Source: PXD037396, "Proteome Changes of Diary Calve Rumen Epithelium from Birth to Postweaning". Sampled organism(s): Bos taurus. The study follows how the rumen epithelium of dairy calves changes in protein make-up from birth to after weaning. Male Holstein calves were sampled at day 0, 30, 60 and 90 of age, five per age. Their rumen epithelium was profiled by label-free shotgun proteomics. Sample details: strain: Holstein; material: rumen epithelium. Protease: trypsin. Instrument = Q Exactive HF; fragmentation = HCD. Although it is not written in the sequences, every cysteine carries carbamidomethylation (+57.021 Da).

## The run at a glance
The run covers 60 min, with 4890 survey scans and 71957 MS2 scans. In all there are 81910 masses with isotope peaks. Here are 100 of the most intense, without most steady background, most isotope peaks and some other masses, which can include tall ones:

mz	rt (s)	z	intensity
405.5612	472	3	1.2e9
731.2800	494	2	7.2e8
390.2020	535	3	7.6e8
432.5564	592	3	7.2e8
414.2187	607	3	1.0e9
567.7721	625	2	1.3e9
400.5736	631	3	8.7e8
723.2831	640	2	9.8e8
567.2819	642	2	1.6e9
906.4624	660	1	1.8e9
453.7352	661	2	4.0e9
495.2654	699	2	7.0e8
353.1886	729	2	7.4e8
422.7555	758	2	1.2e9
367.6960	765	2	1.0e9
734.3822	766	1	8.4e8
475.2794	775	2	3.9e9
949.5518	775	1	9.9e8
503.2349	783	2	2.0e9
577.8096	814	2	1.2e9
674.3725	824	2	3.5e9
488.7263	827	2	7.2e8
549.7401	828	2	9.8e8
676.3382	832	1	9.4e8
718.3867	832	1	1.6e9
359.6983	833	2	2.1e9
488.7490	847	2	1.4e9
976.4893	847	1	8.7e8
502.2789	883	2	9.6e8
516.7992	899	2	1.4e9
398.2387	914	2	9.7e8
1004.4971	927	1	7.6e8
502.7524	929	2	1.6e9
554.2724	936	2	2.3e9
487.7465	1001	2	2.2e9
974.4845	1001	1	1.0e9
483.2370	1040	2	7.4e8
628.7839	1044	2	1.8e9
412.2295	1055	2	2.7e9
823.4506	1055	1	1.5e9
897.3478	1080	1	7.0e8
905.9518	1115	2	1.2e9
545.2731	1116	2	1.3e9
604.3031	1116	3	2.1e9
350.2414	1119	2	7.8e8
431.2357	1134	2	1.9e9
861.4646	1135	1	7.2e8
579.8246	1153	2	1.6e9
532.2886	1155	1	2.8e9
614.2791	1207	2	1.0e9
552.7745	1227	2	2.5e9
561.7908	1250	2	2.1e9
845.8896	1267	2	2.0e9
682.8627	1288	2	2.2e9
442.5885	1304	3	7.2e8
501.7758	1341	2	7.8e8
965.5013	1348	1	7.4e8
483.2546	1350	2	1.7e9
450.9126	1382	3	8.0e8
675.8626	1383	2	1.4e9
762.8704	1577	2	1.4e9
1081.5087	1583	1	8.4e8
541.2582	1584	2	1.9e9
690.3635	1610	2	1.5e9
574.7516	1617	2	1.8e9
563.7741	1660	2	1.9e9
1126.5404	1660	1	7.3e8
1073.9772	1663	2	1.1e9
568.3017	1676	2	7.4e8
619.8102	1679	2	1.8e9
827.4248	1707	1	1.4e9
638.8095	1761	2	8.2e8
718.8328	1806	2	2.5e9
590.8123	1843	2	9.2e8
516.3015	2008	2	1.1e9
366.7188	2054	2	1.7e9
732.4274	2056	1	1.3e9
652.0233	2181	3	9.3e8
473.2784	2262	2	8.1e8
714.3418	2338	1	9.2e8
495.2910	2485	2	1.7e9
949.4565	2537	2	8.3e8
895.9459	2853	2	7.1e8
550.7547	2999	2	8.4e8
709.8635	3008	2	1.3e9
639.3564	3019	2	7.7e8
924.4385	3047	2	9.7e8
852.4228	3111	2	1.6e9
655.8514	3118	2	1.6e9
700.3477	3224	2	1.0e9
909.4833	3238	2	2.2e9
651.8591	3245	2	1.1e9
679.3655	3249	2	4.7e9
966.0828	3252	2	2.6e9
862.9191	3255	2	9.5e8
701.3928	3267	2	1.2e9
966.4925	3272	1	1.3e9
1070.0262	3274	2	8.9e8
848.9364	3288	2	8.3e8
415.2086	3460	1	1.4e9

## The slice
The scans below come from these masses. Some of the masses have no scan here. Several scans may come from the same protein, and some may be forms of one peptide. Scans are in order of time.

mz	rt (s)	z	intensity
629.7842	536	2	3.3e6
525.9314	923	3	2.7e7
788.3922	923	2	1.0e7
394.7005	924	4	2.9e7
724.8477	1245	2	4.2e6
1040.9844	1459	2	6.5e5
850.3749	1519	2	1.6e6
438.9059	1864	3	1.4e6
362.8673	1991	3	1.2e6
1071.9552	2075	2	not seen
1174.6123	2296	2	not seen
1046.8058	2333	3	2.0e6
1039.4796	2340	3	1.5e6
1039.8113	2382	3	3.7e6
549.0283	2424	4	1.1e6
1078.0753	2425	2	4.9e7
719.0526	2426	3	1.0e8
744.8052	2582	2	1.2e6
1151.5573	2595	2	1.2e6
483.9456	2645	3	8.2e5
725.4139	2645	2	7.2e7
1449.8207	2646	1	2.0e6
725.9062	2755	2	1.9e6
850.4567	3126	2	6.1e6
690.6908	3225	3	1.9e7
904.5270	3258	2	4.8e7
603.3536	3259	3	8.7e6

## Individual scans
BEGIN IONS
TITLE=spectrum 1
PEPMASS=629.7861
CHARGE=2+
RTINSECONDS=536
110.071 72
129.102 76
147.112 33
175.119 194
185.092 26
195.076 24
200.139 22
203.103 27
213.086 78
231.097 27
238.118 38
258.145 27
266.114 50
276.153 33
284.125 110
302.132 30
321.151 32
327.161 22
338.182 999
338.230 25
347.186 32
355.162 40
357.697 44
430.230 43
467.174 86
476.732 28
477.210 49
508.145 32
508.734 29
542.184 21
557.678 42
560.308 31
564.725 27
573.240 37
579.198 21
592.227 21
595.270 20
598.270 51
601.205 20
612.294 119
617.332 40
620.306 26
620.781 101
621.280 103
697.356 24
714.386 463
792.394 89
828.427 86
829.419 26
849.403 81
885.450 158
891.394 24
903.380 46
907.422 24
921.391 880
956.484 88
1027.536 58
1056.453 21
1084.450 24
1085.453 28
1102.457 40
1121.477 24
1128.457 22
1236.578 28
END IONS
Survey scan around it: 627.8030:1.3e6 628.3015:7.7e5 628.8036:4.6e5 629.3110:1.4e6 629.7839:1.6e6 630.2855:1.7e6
Fragment annotation:
mz,ion
175.119,y1 +R
338.182,y2 +Y
792.394,y6
907.422,y7 +D
573.240,y9^2 +SE(na)
467.174,b4
595.270,b5 +K
355.162,b6^2 +N
921.391,b8 +PD
1084.450,b9 +Y
321.151,y2-NH3
1128.457,y9-NH3
564.725,y9-NH3^2
903.380,b8-H2O
1056.453,a9
620.781,parent-H2O^2
621.280,parent-NH3^2
185.092,PD-CO internal
213.086,PD internal
1085.453,b9 M+1
Match: ISEDKNPDYR and a sodium ion in place of a proton (+21.982 Da), position not fixed by the fragments
Certainty: highly likely, 90%

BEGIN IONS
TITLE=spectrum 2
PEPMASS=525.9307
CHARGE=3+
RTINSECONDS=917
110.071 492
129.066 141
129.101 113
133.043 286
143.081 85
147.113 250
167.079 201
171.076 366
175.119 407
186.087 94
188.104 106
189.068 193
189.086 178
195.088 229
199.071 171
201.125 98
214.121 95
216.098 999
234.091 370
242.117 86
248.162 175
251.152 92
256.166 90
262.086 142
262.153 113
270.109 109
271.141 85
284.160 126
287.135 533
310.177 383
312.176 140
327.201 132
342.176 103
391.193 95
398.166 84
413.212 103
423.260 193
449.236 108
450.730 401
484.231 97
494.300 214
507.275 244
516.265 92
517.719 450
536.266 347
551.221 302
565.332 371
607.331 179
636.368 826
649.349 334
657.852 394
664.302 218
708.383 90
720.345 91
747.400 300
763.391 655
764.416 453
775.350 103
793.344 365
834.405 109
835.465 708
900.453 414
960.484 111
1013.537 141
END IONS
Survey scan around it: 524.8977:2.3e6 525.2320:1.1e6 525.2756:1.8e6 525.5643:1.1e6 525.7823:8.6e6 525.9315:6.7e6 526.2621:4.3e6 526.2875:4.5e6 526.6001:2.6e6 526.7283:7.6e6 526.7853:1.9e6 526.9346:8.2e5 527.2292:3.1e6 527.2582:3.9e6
Fragment annotation:
mz,ion
175.119,y1 +R
312.176,y2 +H
449.236,y3 +H
536.266,y4 +S
649.349,y5 +L
763.391,y6 +N
900.453,y7 +H
450.730,y7^2
1013.537,y8 +L
507.275,y8^2
607.331,y10^2 +SI
657.852,y11^2 +T
708.383,y12^2 +T
262.086,b2 +CT
133.043,a1
234.091,a2
110.071,imm(H)
Match: CTTSILHNLSHHR
Certainty: almost certain, 99%

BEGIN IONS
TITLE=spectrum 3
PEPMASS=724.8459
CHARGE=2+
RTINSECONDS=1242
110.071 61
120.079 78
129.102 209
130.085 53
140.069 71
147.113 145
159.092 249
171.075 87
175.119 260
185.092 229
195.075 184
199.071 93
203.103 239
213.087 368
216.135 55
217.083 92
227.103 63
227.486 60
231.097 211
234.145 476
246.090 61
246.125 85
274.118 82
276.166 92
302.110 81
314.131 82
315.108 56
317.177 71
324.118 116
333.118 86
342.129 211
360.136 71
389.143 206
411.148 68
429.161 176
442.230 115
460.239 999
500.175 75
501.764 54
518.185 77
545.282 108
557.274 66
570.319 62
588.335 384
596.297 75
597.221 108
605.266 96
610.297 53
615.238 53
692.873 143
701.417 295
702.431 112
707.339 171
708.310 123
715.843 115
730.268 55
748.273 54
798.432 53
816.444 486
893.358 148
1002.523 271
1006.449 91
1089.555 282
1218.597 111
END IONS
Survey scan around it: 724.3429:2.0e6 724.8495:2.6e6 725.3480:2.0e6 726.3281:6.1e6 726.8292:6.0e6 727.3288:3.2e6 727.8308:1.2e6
Fragment annotation:
mz,ion
147.113,y1 +K
234.145,y2 +S
460.239,y4 +PE
588.335,y5 +K
701.417,y6 +I
816.444,y7 +D
1002.523,y8 +W
501.764,y8^2
1089.555,y9 +S
545.282,y9^2
1218.597,y10 +E
231.097,b2 +ET
360.136,b3 +E
748.273,b6 +SWD
129.102,y1-H2O
130.085,y1-NH3
216.135,y2-H2O
442.230,y4-H2O
570.319,y5-H2O
798.432,y7-H2O
213.087,b2-H2O
342.129,b3-H2O
429.161,b4-H2O
615.238,b5-H2O
730.268,b6-H2O
203.103,a2
715.843,parent-H2O^2
199.071,ES-H2O internal
217.083,ES internal
227.103,PE internal
246.125,SW-CO internal
274.118,SW internal
314.131,PES internal
389.143,SWD internal
518.185,ESWD internal
159.092,imm(W)
Match: ETESWDIKPESK
Certainty: almost certain, 99%

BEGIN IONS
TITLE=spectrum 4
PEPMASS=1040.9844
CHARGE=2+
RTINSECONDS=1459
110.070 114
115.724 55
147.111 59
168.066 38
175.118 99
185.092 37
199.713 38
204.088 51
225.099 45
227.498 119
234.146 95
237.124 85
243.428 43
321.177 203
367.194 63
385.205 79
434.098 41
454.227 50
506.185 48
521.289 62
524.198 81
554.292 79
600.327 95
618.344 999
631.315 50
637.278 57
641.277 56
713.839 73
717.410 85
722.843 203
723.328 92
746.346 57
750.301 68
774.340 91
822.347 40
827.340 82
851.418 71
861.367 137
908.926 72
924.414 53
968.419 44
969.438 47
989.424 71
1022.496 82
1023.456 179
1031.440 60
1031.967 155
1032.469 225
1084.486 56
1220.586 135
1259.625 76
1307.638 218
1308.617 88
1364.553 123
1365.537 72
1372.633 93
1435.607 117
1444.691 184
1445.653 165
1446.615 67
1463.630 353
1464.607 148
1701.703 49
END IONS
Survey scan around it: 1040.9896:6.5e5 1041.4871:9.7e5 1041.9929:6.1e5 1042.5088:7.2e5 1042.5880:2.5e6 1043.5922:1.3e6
Fragment annotation:
mz,ion
147.111,y1 +K
234.146,y2 +S
321.177,y3 +S
521.289,y5 +SL
618.344,y6 +P
717.410,y7 +V
1220.586,y12
1307.638,y13 +S
1444.691,y14 +H
722.843,y14^2
851.418,y17^2 +SGI
908.926,y18^2 +D
524.198,b5
637.278,b6 +I
774.340,b7 +H
861.367,b8 +S
989.424,b10 +GA
1364.553,b13 +NTC
1463.630,b14 +V
924.414,b18^2
600.327,y6-H2O
713.839,y14-H2O^2
506.185,b5-H2O
1446.615,b14-NH3
237.124,a2
746.346,a7
1031.967,parent-H2O^2
1032.469,parent-NH3^2
185.092,PS internal
225.099,HS internal
385.205,PSLS internal
110.070,imm(H)
Match: TYDSGIHSGANTCVPSLSSK
Certainty: almost certain, 99%

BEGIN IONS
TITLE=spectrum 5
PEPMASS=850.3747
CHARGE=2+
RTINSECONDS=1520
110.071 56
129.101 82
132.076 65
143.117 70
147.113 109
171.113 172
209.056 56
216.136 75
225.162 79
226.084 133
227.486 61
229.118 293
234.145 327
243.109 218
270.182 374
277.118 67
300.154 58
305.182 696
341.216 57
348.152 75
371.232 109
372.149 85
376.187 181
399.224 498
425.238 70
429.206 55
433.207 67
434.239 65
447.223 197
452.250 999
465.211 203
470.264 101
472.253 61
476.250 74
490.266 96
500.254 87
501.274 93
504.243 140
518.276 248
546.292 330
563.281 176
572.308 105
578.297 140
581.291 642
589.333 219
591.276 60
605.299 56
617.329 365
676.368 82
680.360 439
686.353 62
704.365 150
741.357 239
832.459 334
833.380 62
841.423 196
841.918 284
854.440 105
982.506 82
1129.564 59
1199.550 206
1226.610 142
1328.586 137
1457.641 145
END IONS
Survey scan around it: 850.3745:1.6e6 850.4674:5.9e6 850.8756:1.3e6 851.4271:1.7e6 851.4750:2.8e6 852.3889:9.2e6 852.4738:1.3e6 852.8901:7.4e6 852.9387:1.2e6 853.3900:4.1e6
Fragment annotation:
mz,ion
147.113,y1 +K
305.182,y3 +GT
465.211,y4 +C
578.297,y5 +L
741.357,y6 +Y
854.440,y7 +I
982.506,y8 +Q
1199.550,y10 +GC
1328.586,y11 +E
1457.641,y12 +E
243.109,b2 +NQ
372.149,b3 +E
129.101,y1-H2O
591.276,y10-H2O^2
226.084,b2-NH3
Match: NQEEGCQIYLCGTK
Certainty: almost certain, 99%

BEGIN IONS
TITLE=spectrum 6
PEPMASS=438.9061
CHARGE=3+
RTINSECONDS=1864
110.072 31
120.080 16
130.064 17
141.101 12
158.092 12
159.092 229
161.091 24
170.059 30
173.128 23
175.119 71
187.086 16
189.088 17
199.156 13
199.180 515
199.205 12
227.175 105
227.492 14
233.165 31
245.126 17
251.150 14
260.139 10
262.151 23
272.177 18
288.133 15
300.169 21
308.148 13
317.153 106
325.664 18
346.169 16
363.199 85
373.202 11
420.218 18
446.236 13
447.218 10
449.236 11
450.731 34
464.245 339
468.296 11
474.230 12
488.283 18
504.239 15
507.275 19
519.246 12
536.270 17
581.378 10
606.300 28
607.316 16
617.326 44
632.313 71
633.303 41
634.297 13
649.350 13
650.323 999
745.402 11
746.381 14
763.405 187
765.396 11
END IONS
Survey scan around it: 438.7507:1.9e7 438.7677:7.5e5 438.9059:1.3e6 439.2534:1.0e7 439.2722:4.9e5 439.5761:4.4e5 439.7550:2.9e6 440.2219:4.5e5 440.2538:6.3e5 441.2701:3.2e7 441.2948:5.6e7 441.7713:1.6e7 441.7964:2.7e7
Compared with scan 2, this peptide measures about 261.07 Da lighter. Recurring here: that scan's y1, y3, y4, y5, y6, y7^2 and y8^2.
Fragment annotation:
mz,ion
175.119,y1 +R
449.236,y3 +HH
536.270,y4 +S
649.350,y5 +L
763.405,y6 +N
450.731,y7^2 +H
507.275,y8^2 +L
189.088,b2 +TS
158.092,y1-NH3
519.246,y4-NH3
746.381,y6-NH3
373.202,y6-H2O^2
161.091,a2
110.072,imm(H)
Match: TSILHNLSHHR
Certainty: highly likely, 90%

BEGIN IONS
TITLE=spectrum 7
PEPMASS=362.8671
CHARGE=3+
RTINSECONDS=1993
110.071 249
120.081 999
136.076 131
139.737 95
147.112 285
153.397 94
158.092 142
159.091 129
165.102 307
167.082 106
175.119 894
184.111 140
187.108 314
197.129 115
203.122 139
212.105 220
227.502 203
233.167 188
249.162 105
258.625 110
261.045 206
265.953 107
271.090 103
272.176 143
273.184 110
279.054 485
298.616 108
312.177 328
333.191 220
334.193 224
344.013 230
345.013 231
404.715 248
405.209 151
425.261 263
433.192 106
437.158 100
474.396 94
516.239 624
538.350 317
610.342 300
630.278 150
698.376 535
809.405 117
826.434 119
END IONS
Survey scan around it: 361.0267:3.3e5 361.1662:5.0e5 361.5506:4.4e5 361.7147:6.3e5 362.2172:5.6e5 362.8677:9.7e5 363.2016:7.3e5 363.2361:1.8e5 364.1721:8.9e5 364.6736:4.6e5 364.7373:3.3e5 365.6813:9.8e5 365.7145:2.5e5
Fragment annotation:
mz,ion
175.119,y1 +R
312.177,y2 +H
425.261,y3 +L
538.350,y4 +L
698.376,y5 +C
826.434,y6 +Q
158.092,y1-NH3
809.405,y6-NH3
405.209,y6-NH3^2
233.167,a2
110.071,imm(H)
120.081,imm(F)
Match: LFQCLLHR
Certainty: almost certain, 98%

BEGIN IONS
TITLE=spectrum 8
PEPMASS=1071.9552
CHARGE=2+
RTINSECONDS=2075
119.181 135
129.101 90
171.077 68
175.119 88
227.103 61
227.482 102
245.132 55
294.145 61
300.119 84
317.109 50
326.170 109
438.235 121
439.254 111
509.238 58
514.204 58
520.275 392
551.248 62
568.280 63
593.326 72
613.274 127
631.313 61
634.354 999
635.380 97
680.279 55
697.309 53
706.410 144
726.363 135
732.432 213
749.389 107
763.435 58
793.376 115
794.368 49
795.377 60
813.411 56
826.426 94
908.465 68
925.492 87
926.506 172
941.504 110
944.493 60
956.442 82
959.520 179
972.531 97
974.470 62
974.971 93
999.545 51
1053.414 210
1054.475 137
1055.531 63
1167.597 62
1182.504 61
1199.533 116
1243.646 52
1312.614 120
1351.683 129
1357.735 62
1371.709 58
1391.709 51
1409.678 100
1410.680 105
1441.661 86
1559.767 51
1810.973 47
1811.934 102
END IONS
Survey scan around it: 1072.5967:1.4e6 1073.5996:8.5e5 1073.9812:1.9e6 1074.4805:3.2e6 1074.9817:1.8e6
Fragment annotation:
mz,ion
520.275,y4
793.376,y7 +GSE
956.442,y8 +Y
1199.533,y10 +QD
1312.614,y11 +L
1441.661,y12 +E
317.109,b4
129.101,y1-H2O
631.313,y5-H2O
1182.504,y10-NH3
Match: SGGDEQQELQDYGSEPFEK
Certainty: highly likely, 90%

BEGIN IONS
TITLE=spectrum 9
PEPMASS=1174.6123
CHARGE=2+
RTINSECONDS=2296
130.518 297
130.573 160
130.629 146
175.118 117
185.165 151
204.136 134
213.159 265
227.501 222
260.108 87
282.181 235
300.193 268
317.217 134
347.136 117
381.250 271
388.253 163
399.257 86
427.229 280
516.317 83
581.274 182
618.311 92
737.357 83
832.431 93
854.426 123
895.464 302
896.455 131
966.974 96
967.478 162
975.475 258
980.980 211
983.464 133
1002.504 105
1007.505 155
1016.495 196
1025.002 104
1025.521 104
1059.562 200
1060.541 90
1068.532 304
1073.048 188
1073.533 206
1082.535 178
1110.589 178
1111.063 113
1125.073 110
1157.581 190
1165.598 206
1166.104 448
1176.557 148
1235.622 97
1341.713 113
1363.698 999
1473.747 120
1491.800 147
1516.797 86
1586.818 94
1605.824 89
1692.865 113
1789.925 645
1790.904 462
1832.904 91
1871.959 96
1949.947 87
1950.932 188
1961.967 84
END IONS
Fragment annotation:
mz,ion
204.136,y2 +GK
317.217,y3 +L
388.253,y4 +A
516.317,y5 +Q
832.431,y9
983.464,y10 +E(na)
1082.535,y11 +V
1363.698,y14 +PAI
1491.800,y15 +K
1605.824,y16 +N
1692.865,y17 +S
1789.925,y18 +P
895.464,y18^2
1949.947,y19 +C
975.475,y19^2
1025.002,y20^2 +V
1068.532,y21^2 +S
1125.073,y22^2 +L
213.159,b2 +VL
300.193,b3 +S
399.257,b4 +V
1516.797,b14
1832.904,b18
980.980,b19^2 +Q
1016.495,b20^2 +A
1073.048,b21^2 +L
966.974,y19-NH3^2
282.181,b3-H2O
381.250,b4-H2O
1007.505,b20-H2O^2
185.165,a2
1165.598,parent-H2O^2
1166.104,parent-NH3^2
260.108,VC internal
347.136,SVC internal
427.229,PSNK internal
967.478,y19-NH3^2 M+1
Match: VLSVCPSNKPAIVEAGGMQALGK, carrying a sodium ion in place of a proton (+21.982 Da) at an undetermined site
Certainty: highly likely, 90%

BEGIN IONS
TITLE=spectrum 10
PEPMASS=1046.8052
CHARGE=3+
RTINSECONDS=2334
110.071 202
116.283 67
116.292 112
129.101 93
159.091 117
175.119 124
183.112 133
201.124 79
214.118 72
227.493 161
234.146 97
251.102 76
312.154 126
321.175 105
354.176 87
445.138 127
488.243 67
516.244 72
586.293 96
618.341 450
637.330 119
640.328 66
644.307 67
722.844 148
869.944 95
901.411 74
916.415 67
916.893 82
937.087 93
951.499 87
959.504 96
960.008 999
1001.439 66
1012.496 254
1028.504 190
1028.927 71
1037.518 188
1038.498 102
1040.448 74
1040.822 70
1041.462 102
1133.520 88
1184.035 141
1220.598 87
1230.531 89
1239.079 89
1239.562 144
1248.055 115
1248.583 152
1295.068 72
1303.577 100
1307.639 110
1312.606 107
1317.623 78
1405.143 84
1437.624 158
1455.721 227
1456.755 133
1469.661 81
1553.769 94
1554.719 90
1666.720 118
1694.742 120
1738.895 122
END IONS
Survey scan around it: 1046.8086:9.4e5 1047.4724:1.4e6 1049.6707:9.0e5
Fragment annotation:
mz,ion
234.146,y2 +SK
321.175,y3 +S
618.341,y6 +PSL
1220.598,y12
1307.639,y13 +S
722.844,y14^2 +H
1001.439,y19^2
1133.520,y21^2 +YT
1184.035,y22^2 +T
1248.055,y23^2 +Q
1405.143,y25^2 +WQ
937.087,y25^3
1469.661,y26^2 +E
201.124,b2 +VT
516.244,b4 +EW
644.307,b5 +Q
1694.742,b14
916.415,b15^2 +H
129.101,y1-H2O
1239.562,y23-NH3^2
1303.577,y24-NH3^2
183.112,b2-H2O
312.154,b3-H2O
1040.822,parent-H2O^3
445.138,YD(na)SG internal
110.071,imm(H)
159.091,imm(W)
Match: VTEWQQTYTYDSGIHSGANTCVPSLSSK with a sodium ion in place of a proton (+21.982 Da) (unlocalised)
Certainty: about even, 40%

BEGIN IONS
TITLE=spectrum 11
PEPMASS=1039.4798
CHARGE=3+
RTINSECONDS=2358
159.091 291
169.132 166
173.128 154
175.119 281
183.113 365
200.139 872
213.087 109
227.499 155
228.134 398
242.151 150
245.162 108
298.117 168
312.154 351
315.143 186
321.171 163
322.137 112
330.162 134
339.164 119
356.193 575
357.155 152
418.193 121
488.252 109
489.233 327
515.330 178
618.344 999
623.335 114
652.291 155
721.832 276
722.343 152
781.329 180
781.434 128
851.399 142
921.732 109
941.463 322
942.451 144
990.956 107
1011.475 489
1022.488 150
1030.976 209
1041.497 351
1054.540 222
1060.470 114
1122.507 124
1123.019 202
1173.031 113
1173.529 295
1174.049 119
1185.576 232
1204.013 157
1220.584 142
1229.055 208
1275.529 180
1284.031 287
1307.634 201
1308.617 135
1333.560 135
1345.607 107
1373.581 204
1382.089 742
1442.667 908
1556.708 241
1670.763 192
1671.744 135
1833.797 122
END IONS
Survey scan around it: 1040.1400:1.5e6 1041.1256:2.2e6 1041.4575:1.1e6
Relative to scan 4, the neutral mass is about 1035.46 Da heavier. Recurring here: scan 4's y3, y6, y12, y13 and y17^2.
Fragment annotation:
mz,ion
321.171,y3 +SSK
618.344,y6 +PSL
1220.584,y12
1307.634,y13 +S
851.399,y17^2
1122.507,y21^2
1173.031,y22^2 +T
330.162,b3 +VTE
183.113,b2-H2O
312.154,b3-H2O
1333.560,b24-NH3^2
173.128,a2
357.155,CVP internal
159.091,imm(W)
1173.529,y22^2 M+1
Match: VTEWQQTYTYDSGIHSGANTCVPSLSSK
Certainty: highly likely, 90%
Apparently also in the isolation window: NLQPVCGDDGQTYNNPCMLCHENLIR, charge 3, m/z 1040.13; its peaks: y1 175.119, b2 228.134, b3 356.193, y8 1054.540, y9 1185.576, y10 1345.607, y11 1442.667, y12 1556.708, y14 1833.797

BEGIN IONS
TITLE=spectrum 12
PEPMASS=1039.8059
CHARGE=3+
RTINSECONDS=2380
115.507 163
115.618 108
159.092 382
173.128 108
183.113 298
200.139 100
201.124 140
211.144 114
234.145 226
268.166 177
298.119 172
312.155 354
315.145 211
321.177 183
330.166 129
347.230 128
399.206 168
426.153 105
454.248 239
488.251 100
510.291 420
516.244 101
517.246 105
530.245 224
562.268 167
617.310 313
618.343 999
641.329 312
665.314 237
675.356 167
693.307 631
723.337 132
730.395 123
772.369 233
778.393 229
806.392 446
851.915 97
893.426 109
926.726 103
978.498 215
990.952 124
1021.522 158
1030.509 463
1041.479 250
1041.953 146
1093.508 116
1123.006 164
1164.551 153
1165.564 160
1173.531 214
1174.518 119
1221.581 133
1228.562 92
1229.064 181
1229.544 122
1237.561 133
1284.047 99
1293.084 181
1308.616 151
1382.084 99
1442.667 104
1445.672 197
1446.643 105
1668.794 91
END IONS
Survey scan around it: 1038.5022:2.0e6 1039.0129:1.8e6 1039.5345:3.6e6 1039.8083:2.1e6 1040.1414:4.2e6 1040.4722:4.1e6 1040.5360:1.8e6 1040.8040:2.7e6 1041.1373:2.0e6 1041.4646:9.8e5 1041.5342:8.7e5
Relative to scan 11, the neutral mass is about 0.98 Da heavier. Shared peaks include scan 11's b3, y3 and y6. Moved by the same mass, divided by the ion's charge: that scan's y12 to 1221.581, y13 to 1308.616, y21^2 to 1123.006, y22^2 to 1173.531.
Fragment annotation:
mz,ion
234.145,y2 +SK
321.177,y3 +S
618.343,y6 +PSL
978.498,y9 +TCV
1093.508,y10 +N(deam)
1164.551,y11 +A
1221.581,y12 +G
1308.616,y13 +S
1445.672,y14 +H
723.337,y14^2
851.915,y17^2 +SGI
990.952,y19^2 +YD
1041.479,y20^2 +T
1123.006,y21^2 +Y
1173.531,y22^2 +T
1237.561,y23^2 +Q
201.124,b2 +VT
330.166,b3 +E
516.244,b4 +W
772.369,b6 +QQ
1228.562,y23-H2O^2
1229.064,y23-NH3^2
1293.084,y24-NH3^2
183.113,b2-H2O
312.155,b3-H2O
173.128,a2
488.251,a4
315.145,WQ internal
159.092,imm(W)
1165.564,y11 M+1
Match: VTEWQQTYTYDSGIHSGAN(deam)TCVPSLSSK
Certainty: almost certain, 99%

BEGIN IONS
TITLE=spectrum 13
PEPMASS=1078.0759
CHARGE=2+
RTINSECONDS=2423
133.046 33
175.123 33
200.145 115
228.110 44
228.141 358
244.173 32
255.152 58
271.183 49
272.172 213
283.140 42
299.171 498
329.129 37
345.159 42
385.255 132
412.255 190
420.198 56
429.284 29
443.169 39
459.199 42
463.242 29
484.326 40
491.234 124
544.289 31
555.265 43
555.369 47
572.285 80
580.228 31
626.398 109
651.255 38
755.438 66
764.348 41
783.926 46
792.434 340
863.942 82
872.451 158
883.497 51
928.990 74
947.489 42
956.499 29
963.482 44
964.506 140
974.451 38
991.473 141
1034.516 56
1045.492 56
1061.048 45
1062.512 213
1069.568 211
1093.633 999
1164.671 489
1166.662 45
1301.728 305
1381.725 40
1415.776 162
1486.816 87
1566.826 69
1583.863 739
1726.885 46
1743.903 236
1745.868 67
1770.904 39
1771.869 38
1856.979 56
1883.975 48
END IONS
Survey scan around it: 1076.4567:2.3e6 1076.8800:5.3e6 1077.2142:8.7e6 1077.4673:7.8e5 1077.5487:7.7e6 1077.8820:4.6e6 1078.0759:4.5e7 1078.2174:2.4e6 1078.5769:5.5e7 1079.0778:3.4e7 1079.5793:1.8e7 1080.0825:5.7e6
Fragment annotation:
mz,ion
272.172,y2 +PR
385.255,y3 +I
484.326,y4 +V
626.398,y6 +AA
755.438,y7 +E
883.497,y8 +Q
1093.633,y10 +PL
1164.671,y11 +A
1301.728,y12 +H
1415.776,y13 +N
1486.816,y14 +A
1583.863,y15 +P
792.434,y15^2
1743.903,y16 +C
872.451,y16^2
1856.979,y17 +L
928.990,y17^2
964.506,y18^2 +A
299.171,b3 +NLA
412.255,b4 +L
572.285,b5 +C
991.473,b9
1062.512,b10 +A
1770.904,b17
1883.975,b18 +I
1566.826,y15-NH3
783.926,y15-NH3^2
863.942,y16-NH3^2
974.451,b9-NH3
1045.492,b10-NH3
544.289,a5
963.482,a9
1034.516,a10
1069.568,parent-NH3^2
283.140,PAN internal
329.129,CPA internal
345.159,ALC internal
420.198,PANH internal
443.169,CPAN internal
491.234,PANHA internal
Match: NLALCPANHAPLQEAAVIPR
Certainty: almost certain, 99%

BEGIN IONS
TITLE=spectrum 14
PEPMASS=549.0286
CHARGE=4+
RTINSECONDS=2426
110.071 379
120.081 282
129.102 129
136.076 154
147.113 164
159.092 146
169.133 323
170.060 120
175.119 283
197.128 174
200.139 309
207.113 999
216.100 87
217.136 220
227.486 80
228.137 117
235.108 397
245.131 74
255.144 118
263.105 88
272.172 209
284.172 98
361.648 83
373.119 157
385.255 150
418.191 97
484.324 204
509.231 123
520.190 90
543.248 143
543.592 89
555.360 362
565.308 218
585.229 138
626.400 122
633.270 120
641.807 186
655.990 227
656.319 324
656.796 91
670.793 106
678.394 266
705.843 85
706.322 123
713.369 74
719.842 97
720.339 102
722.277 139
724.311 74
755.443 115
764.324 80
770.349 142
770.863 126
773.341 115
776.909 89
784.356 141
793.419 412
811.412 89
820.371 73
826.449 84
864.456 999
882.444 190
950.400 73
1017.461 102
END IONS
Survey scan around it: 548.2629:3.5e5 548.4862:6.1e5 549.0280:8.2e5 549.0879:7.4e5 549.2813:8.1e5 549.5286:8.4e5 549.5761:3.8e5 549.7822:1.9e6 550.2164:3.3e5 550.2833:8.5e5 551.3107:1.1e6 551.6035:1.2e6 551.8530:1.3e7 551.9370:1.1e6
Fragment annotation: -
Match: none found

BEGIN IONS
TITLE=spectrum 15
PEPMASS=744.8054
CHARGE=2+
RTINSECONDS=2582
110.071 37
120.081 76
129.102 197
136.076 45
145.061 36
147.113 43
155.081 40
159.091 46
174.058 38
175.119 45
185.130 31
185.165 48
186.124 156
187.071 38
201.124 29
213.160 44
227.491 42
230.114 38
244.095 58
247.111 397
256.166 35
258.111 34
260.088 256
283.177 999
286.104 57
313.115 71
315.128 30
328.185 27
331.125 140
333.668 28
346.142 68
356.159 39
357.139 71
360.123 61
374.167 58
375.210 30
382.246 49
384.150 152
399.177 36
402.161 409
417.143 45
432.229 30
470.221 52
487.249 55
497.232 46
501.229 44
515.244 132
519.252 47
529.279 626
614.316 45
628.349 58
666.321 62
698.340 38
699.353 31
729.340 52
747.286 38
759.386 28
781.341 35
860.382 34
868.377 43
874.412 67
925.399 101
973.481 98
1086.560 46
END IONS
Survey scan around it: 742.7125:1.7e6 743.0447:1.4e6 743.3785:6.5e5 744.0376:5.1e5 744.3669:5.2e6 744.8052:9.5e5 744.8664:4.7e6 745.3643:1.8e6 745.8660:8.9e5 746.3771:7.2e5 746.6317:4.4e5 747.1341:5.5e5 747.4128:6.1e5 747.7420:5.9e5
Fragment annotation:
mz,ion
147.113,y1 +K
519.252,y7
666.321,y8 +F
333.668,y8^2
781.341,y9 +D
868.377,y10 +S
925.399,y11 +G
174.058,b1 +(ac)-M
360.123,b3 +EG
417.143,b4 +G
129.102,y1-H2O
186.124,y2-H2O
120.081,imm(F)
Match: (ac)-MEGGFGSDFGGSGGGK
Certainty: highly likely, 90%

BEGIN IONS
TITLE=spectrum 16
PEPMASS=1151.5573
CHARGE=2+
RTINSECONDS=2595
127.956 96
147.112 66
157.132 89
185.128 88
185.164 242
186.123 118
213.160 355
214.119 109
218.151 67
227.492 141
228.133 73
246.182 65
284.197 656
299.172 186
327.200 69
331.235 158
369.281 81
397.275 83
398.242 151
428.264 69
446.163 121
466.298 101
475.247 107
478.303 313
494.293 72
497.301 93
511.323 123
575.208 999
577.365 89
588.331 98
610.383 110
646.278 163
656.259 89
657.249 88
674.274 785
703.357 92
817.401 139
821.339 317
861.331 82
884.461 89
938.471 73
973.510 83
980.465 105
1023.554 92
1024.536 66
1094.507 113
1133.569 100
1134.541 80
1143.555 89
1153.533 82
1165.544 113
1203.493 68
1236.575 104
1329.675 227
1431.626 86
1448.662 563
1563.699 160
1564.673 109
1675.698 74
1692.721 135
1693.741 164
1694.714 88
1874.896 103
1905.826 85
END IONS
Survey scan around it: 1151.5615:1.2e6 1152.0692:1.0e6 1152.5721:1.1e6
Fragment annotation:
mz,ion
147.112,y1 +K
246.182,y2 +V
475.247,y4 +ND
588.331,y5 +I
703.357,y6 +D
817.401,y7 +N
980.465,y8 +Y
1094.507,y9 +N
1165.544,y10 +A
1236.575,y11 +A
1448.662,y13 +PD
1563.699,y14 +D
1692.721,y15 +E
1905.826,y17 +NV
213.160,b2 +VI
284.197,b3 +A
397.275,b4 +I
511.323,b5 +N
610.383,b6 +V
1431.626,y13-NH3
1675.698,y15-NH3
494.293,b5-NH3
185.164,a2
299.172,AIN internal
327.200,INV internal
Match: VIAINVEDPDAANYNDINDVK
Certainty: almost certain, 99%

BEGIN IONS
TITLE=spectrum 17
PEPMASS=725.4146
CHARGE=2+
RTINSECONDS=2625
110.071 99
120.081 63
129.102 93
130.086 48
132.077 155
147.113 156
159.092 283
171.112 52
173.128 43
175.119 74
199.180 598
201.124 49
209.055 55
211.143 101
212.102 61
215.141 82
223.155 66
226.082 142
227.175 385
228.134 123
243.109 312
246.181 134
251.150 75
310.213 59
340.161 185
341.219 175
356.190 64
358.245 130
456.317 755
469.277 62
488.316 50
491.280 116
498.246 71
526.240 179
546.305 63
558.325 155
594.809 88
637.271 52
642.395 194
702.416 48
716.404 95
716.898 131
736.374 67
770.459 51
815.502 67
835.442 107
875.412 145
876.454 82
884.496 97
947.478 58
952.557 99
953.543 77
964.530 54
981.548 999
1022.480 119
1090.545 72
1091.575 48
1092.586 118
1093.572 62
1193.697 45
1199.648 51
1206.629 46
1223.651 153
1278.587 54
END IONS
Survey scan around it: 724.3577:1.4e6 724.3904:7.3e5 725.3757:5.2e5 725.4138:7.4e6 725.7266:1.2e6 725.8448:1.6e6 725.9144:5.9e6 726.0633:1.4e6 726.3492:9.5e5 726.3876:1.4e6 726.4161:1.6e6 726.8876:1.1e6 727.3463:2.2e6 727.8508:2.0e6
Fragment annotation:
mz,ion
147.113,y1 +K
246.181,y2 +V
456.317,y4 +PL
642.395,y5 +W
770.459,y6 +Q
884.496,y7 +N
981.548,y8 +P
491.280,y8^2
1223.651,y10 +NQ
227.175,b2 +LL
341.219,b3 +N
469.277,b4 +Q
129.102,y1-H2O
130.086,y1-NH3
964.530,y8-NH3
1092.586,y9-NH3
1206.629,y10-NH3
199.180,a2
716.404,parent-H2O^2
716.898,parent-NH3^2
211.143,PL internal
212.102,PN internal
228.134,LN internal
243.109,NQ internal
310.213,PLV internal
340.161,NQP internal
356.190,LNQ internal
526.240,PNQW internal
736.374,PNQWPL internal
159.092,imm(W)
Match: LLNQPNQWPLVK
Certainty: almost certain, 99%

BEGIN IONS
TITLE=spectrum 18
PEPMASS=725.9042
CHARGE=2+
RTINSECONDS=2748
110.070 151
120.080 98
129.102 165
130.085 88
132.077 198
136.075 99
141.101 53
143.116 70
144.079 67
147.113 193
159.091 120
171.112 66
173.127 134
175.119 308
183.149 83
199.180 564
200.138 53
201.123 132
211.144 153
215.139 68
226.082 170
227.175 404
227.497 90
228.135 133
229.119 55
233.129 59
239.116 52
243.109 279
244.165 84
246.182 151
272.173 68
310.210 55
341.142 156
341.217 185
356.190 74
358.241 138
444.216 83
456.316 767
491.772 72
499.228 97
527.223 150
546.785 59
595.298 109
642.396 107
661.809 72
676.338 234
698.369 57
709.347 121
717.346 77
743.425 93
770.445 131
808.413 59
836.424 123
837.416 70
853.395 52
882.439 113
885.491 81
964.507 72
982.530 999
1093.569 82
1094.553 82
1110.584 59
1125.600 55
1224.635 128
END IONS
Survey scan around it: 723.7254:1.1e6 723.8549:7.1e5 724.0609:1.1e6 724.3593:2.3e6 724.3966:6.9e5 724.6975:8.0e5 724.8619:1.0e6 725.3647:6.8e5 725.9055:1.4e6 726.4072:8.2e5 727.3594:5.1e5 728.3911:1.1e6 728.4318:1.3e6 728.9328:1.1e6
Relative to scan 17, this peptide measures about 0.98 Da heavier. The peaks in common include that scan's b2, b3, y1, y2, y4, y5 and y6. Moved by the same mass, divided by the ion's charge: scan 17's y7 to 885.491, y8 to 982.530, y8^2 to 491.772, y10 to 1224.635.
Fragment annotation:
mz,ion
147.113,y1 +K
246.182,y2 +V
456.316,y4 +PL
642.396,y5 +W
770.445,y6 +Q
885.491,y7 +N(deam)
982.530,y8 +P
491.772,y8^2
1110.584,y9 +Q
1224.635,y10 +N
227.175,b2 +LL
341.217,b3 +N
129.102,y1-H2O
130.085,y1-NH3
1093.569,y9-NH3
199.180,a2
183.149,PL-CO internal
200.138,LN-CO internal
211.144,PL internal
228.135,LN internal
243.109,NQ internal
310.210,PLV internal
341.142,QPN(deam) internal
356.190,LNQ internal
527.223,PN(deam)QW internal
159.091,imm(W)
Match: LLNQPN(deam)QWPLVK
Certainty: highly likely, 95%

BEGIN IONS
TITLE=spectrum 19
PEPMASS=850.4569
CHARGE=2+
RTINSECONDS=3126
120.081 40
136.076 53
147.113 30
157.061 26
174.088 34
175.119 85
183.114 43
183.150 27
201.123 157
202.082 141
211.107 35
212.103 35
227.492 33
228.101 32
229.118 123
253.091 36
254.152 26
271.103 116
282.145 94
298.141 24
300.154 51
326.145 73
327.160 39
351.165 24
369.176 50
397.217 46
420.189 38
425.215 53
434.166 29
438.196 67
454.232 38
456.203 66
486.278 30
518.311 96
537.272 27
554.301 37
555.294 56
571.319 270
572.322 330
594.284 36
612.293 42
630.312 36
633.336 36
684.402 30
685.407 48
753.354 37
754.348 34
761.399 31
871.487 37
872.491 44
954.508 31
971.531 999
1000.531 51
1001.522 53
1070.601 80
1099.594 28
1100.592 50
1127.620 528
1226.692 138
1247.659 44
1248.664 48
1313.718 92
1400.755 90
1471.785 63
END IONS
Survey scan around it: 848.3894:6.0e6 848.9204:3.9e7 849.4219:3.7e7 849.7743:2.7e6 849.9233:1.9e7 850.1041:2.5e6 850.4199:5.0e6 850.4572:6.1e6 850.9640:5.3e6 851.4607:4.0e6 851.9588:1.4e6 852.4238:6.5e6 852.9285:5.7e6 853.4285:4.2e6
Fragment annotation:
mz,ion
175.119,y1 +R
518.311,y4 +LMV
633.336,y5 +D
761.399,y6 +Q
971.531,y8 +PL
486.278,y8^2
1070.601,y9 +V
1127.620,y10 +G
1226.692,y11 +V
1313.718,y12 +S
1400.755,y13 +S
1471.785,y14 +A
229.118,b2 +EV
300.154,b3 +A
630.312,b7
954.508,y8-NH3
211.107,b2-H2O
282.145,b3-H2O
369.176,b4-H2O
456.203,b5-H2O
612.293,b7-H2O
201.123,a2
254.152,GVP internal
454.232,PLQD internal
Match: EVASSVGVPLQDLMVR
Certainty: almost certain, 99%

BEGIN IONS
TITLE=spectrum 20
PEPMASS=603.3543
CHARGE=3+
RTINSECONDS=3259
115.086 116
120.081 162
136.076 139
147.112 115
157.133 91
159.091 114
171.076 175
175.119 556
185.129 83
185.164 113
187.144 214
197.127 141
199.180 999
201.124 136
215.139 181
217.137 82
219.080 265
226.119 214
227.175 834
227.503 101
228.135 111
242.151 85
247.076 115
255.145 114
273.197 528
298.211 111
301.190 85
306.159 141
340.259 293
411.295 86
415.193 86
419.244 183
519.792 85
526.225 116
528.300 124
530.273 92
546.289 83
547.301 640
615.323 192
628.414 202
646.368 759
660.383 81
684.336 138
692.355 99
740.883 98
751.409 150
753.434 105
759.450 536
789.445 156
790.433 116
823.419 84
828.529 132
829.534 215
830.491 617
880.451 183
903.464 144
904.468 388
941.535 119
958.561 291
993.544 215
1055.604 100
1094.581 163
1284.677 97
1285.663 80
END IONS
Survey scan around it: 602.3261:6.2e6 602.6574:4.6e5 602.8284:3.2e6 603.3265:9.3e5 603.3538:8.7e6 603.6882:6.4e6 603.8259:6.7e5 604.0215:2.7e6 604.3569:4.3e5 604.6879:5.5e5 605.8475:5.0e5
Fragment annotation:
mz,ion
175.119,y1 +R
306.159,y2 +M
419.244,y3 +I
547.301,y4 +Q
646.368,y5 +V
759.450,y6 +L
830.491,y7 +A
958.561,y8 +Q
1055.604,y9 +P
528.300,y9^2
1284.677,y12 +N(deam)GG
227.175,b2 +LI
340.259,b3 +I
530.273,y4-NH3
941.535,y8-NH3
519.792,y9-NH3^2
199.180,a2
157.133,LA-CO internal
185.129,LA internal
226.119,PQ internal
228.135,VQ internal
242.151,QI internal
298.211,ILA internal
411.295,IILA internal
Match: LIILAN(deam)GGPQALVQIMR
Certainty: highly likely, 95%

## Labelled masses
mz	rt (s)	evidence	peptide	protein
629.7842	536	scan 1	ISEDKNPDYR with a sodium ion in place of a proton (+21.982 Da) (unlocalised)	JUP
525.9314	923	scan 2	CTTSILHNLSHHR	JUP
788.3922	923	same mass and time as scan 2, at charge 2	CTTSILHNLSHHR	JUP
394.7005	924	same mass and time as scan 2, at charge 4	CTTSILHNLSHHR	JUP
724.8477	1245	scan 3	ETESWDIKPESK	DNPEP
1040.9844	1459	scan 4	TYDSGIHSGANTCVPSLSSK	JUP
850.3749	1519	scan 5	NQEEGCQIYLCGTK	RAB24
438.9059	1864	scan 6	TSILHNLSHHR	JUP
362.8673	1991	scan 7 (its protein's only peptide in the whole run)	LFQCLLHR	XRCC5 (rests on one peptide)
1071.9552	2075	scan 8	SGGDEQQELQDYGSEPFEK	EFL1
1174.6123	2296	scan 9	VLSVCPSNKPAIVEAGGMQALGK and a sodium ion in place of a proton (+21.982 Da), position not fixed by the fragments	JUP
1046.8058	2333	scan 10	VTEWQQTYTYDSGIHSGANTCVPSLSSK + a sodium ion in place of a proton (+21.982 Da) (site open) (only a guess)	JUP, if the peptide is right
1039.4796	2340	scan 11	VTEWQQTYTYDSGIHSGANTCVPSLSSK	JUP
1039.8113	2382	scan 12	VTEWQQTYTYDSGIHSGAN(deam)TCVPSLSSK	JUP
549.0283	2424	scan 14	unassigned	-
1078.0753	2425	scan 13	NLALCPANHAPLQEAAVIPR	JUP
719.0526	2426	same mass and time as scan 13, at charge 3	NLALCPANHAPLQEAAVIPR	JUP
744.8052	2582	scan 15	(ac)-MEGGFGSDFGGSGGGK	TIMM13
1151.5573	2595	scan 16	VIAINVEDPDAANYNDINDVK	PPA1
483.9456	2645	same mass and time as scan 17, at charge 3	LLNQPNQWPLVK	JUP
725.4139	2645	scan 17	LLNQPNQWPLVK	JUP
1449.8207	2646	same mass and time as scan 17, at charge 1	LLNQPNQWPLVK	JUP
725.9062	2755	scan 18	LLNQPN(deam)QWPLVK	JUP
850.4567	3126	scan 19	EVASSVGVPLQDLMVR	DNPEP
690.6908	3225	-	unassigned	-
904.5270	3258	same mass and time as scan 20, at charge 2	LIILAN(deam)GGPQALVQIMR	JUP
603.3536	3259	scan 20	LIILAN(deam)GGPQALVQIMR	JUP

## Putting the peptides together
- Scans 1, 2, 4, 6, 9, 11, 12, 13, 17, 18 and 20: 9 peptides of Junction plakoglobin (JUP, Q8SPJ1). These scans cover residues 13-40, 204-216, 304-320, 337-359, 488-499, 507-526 and 652-661 of its 745 residues. Scan 10 may belong here too.
- Scans 3 and 19: 2 peptides of Aspartyl aminopeptidase (DNPEP, Q2HJH1). These scans cover residues 48-59 and 389-404 of its 471 residues.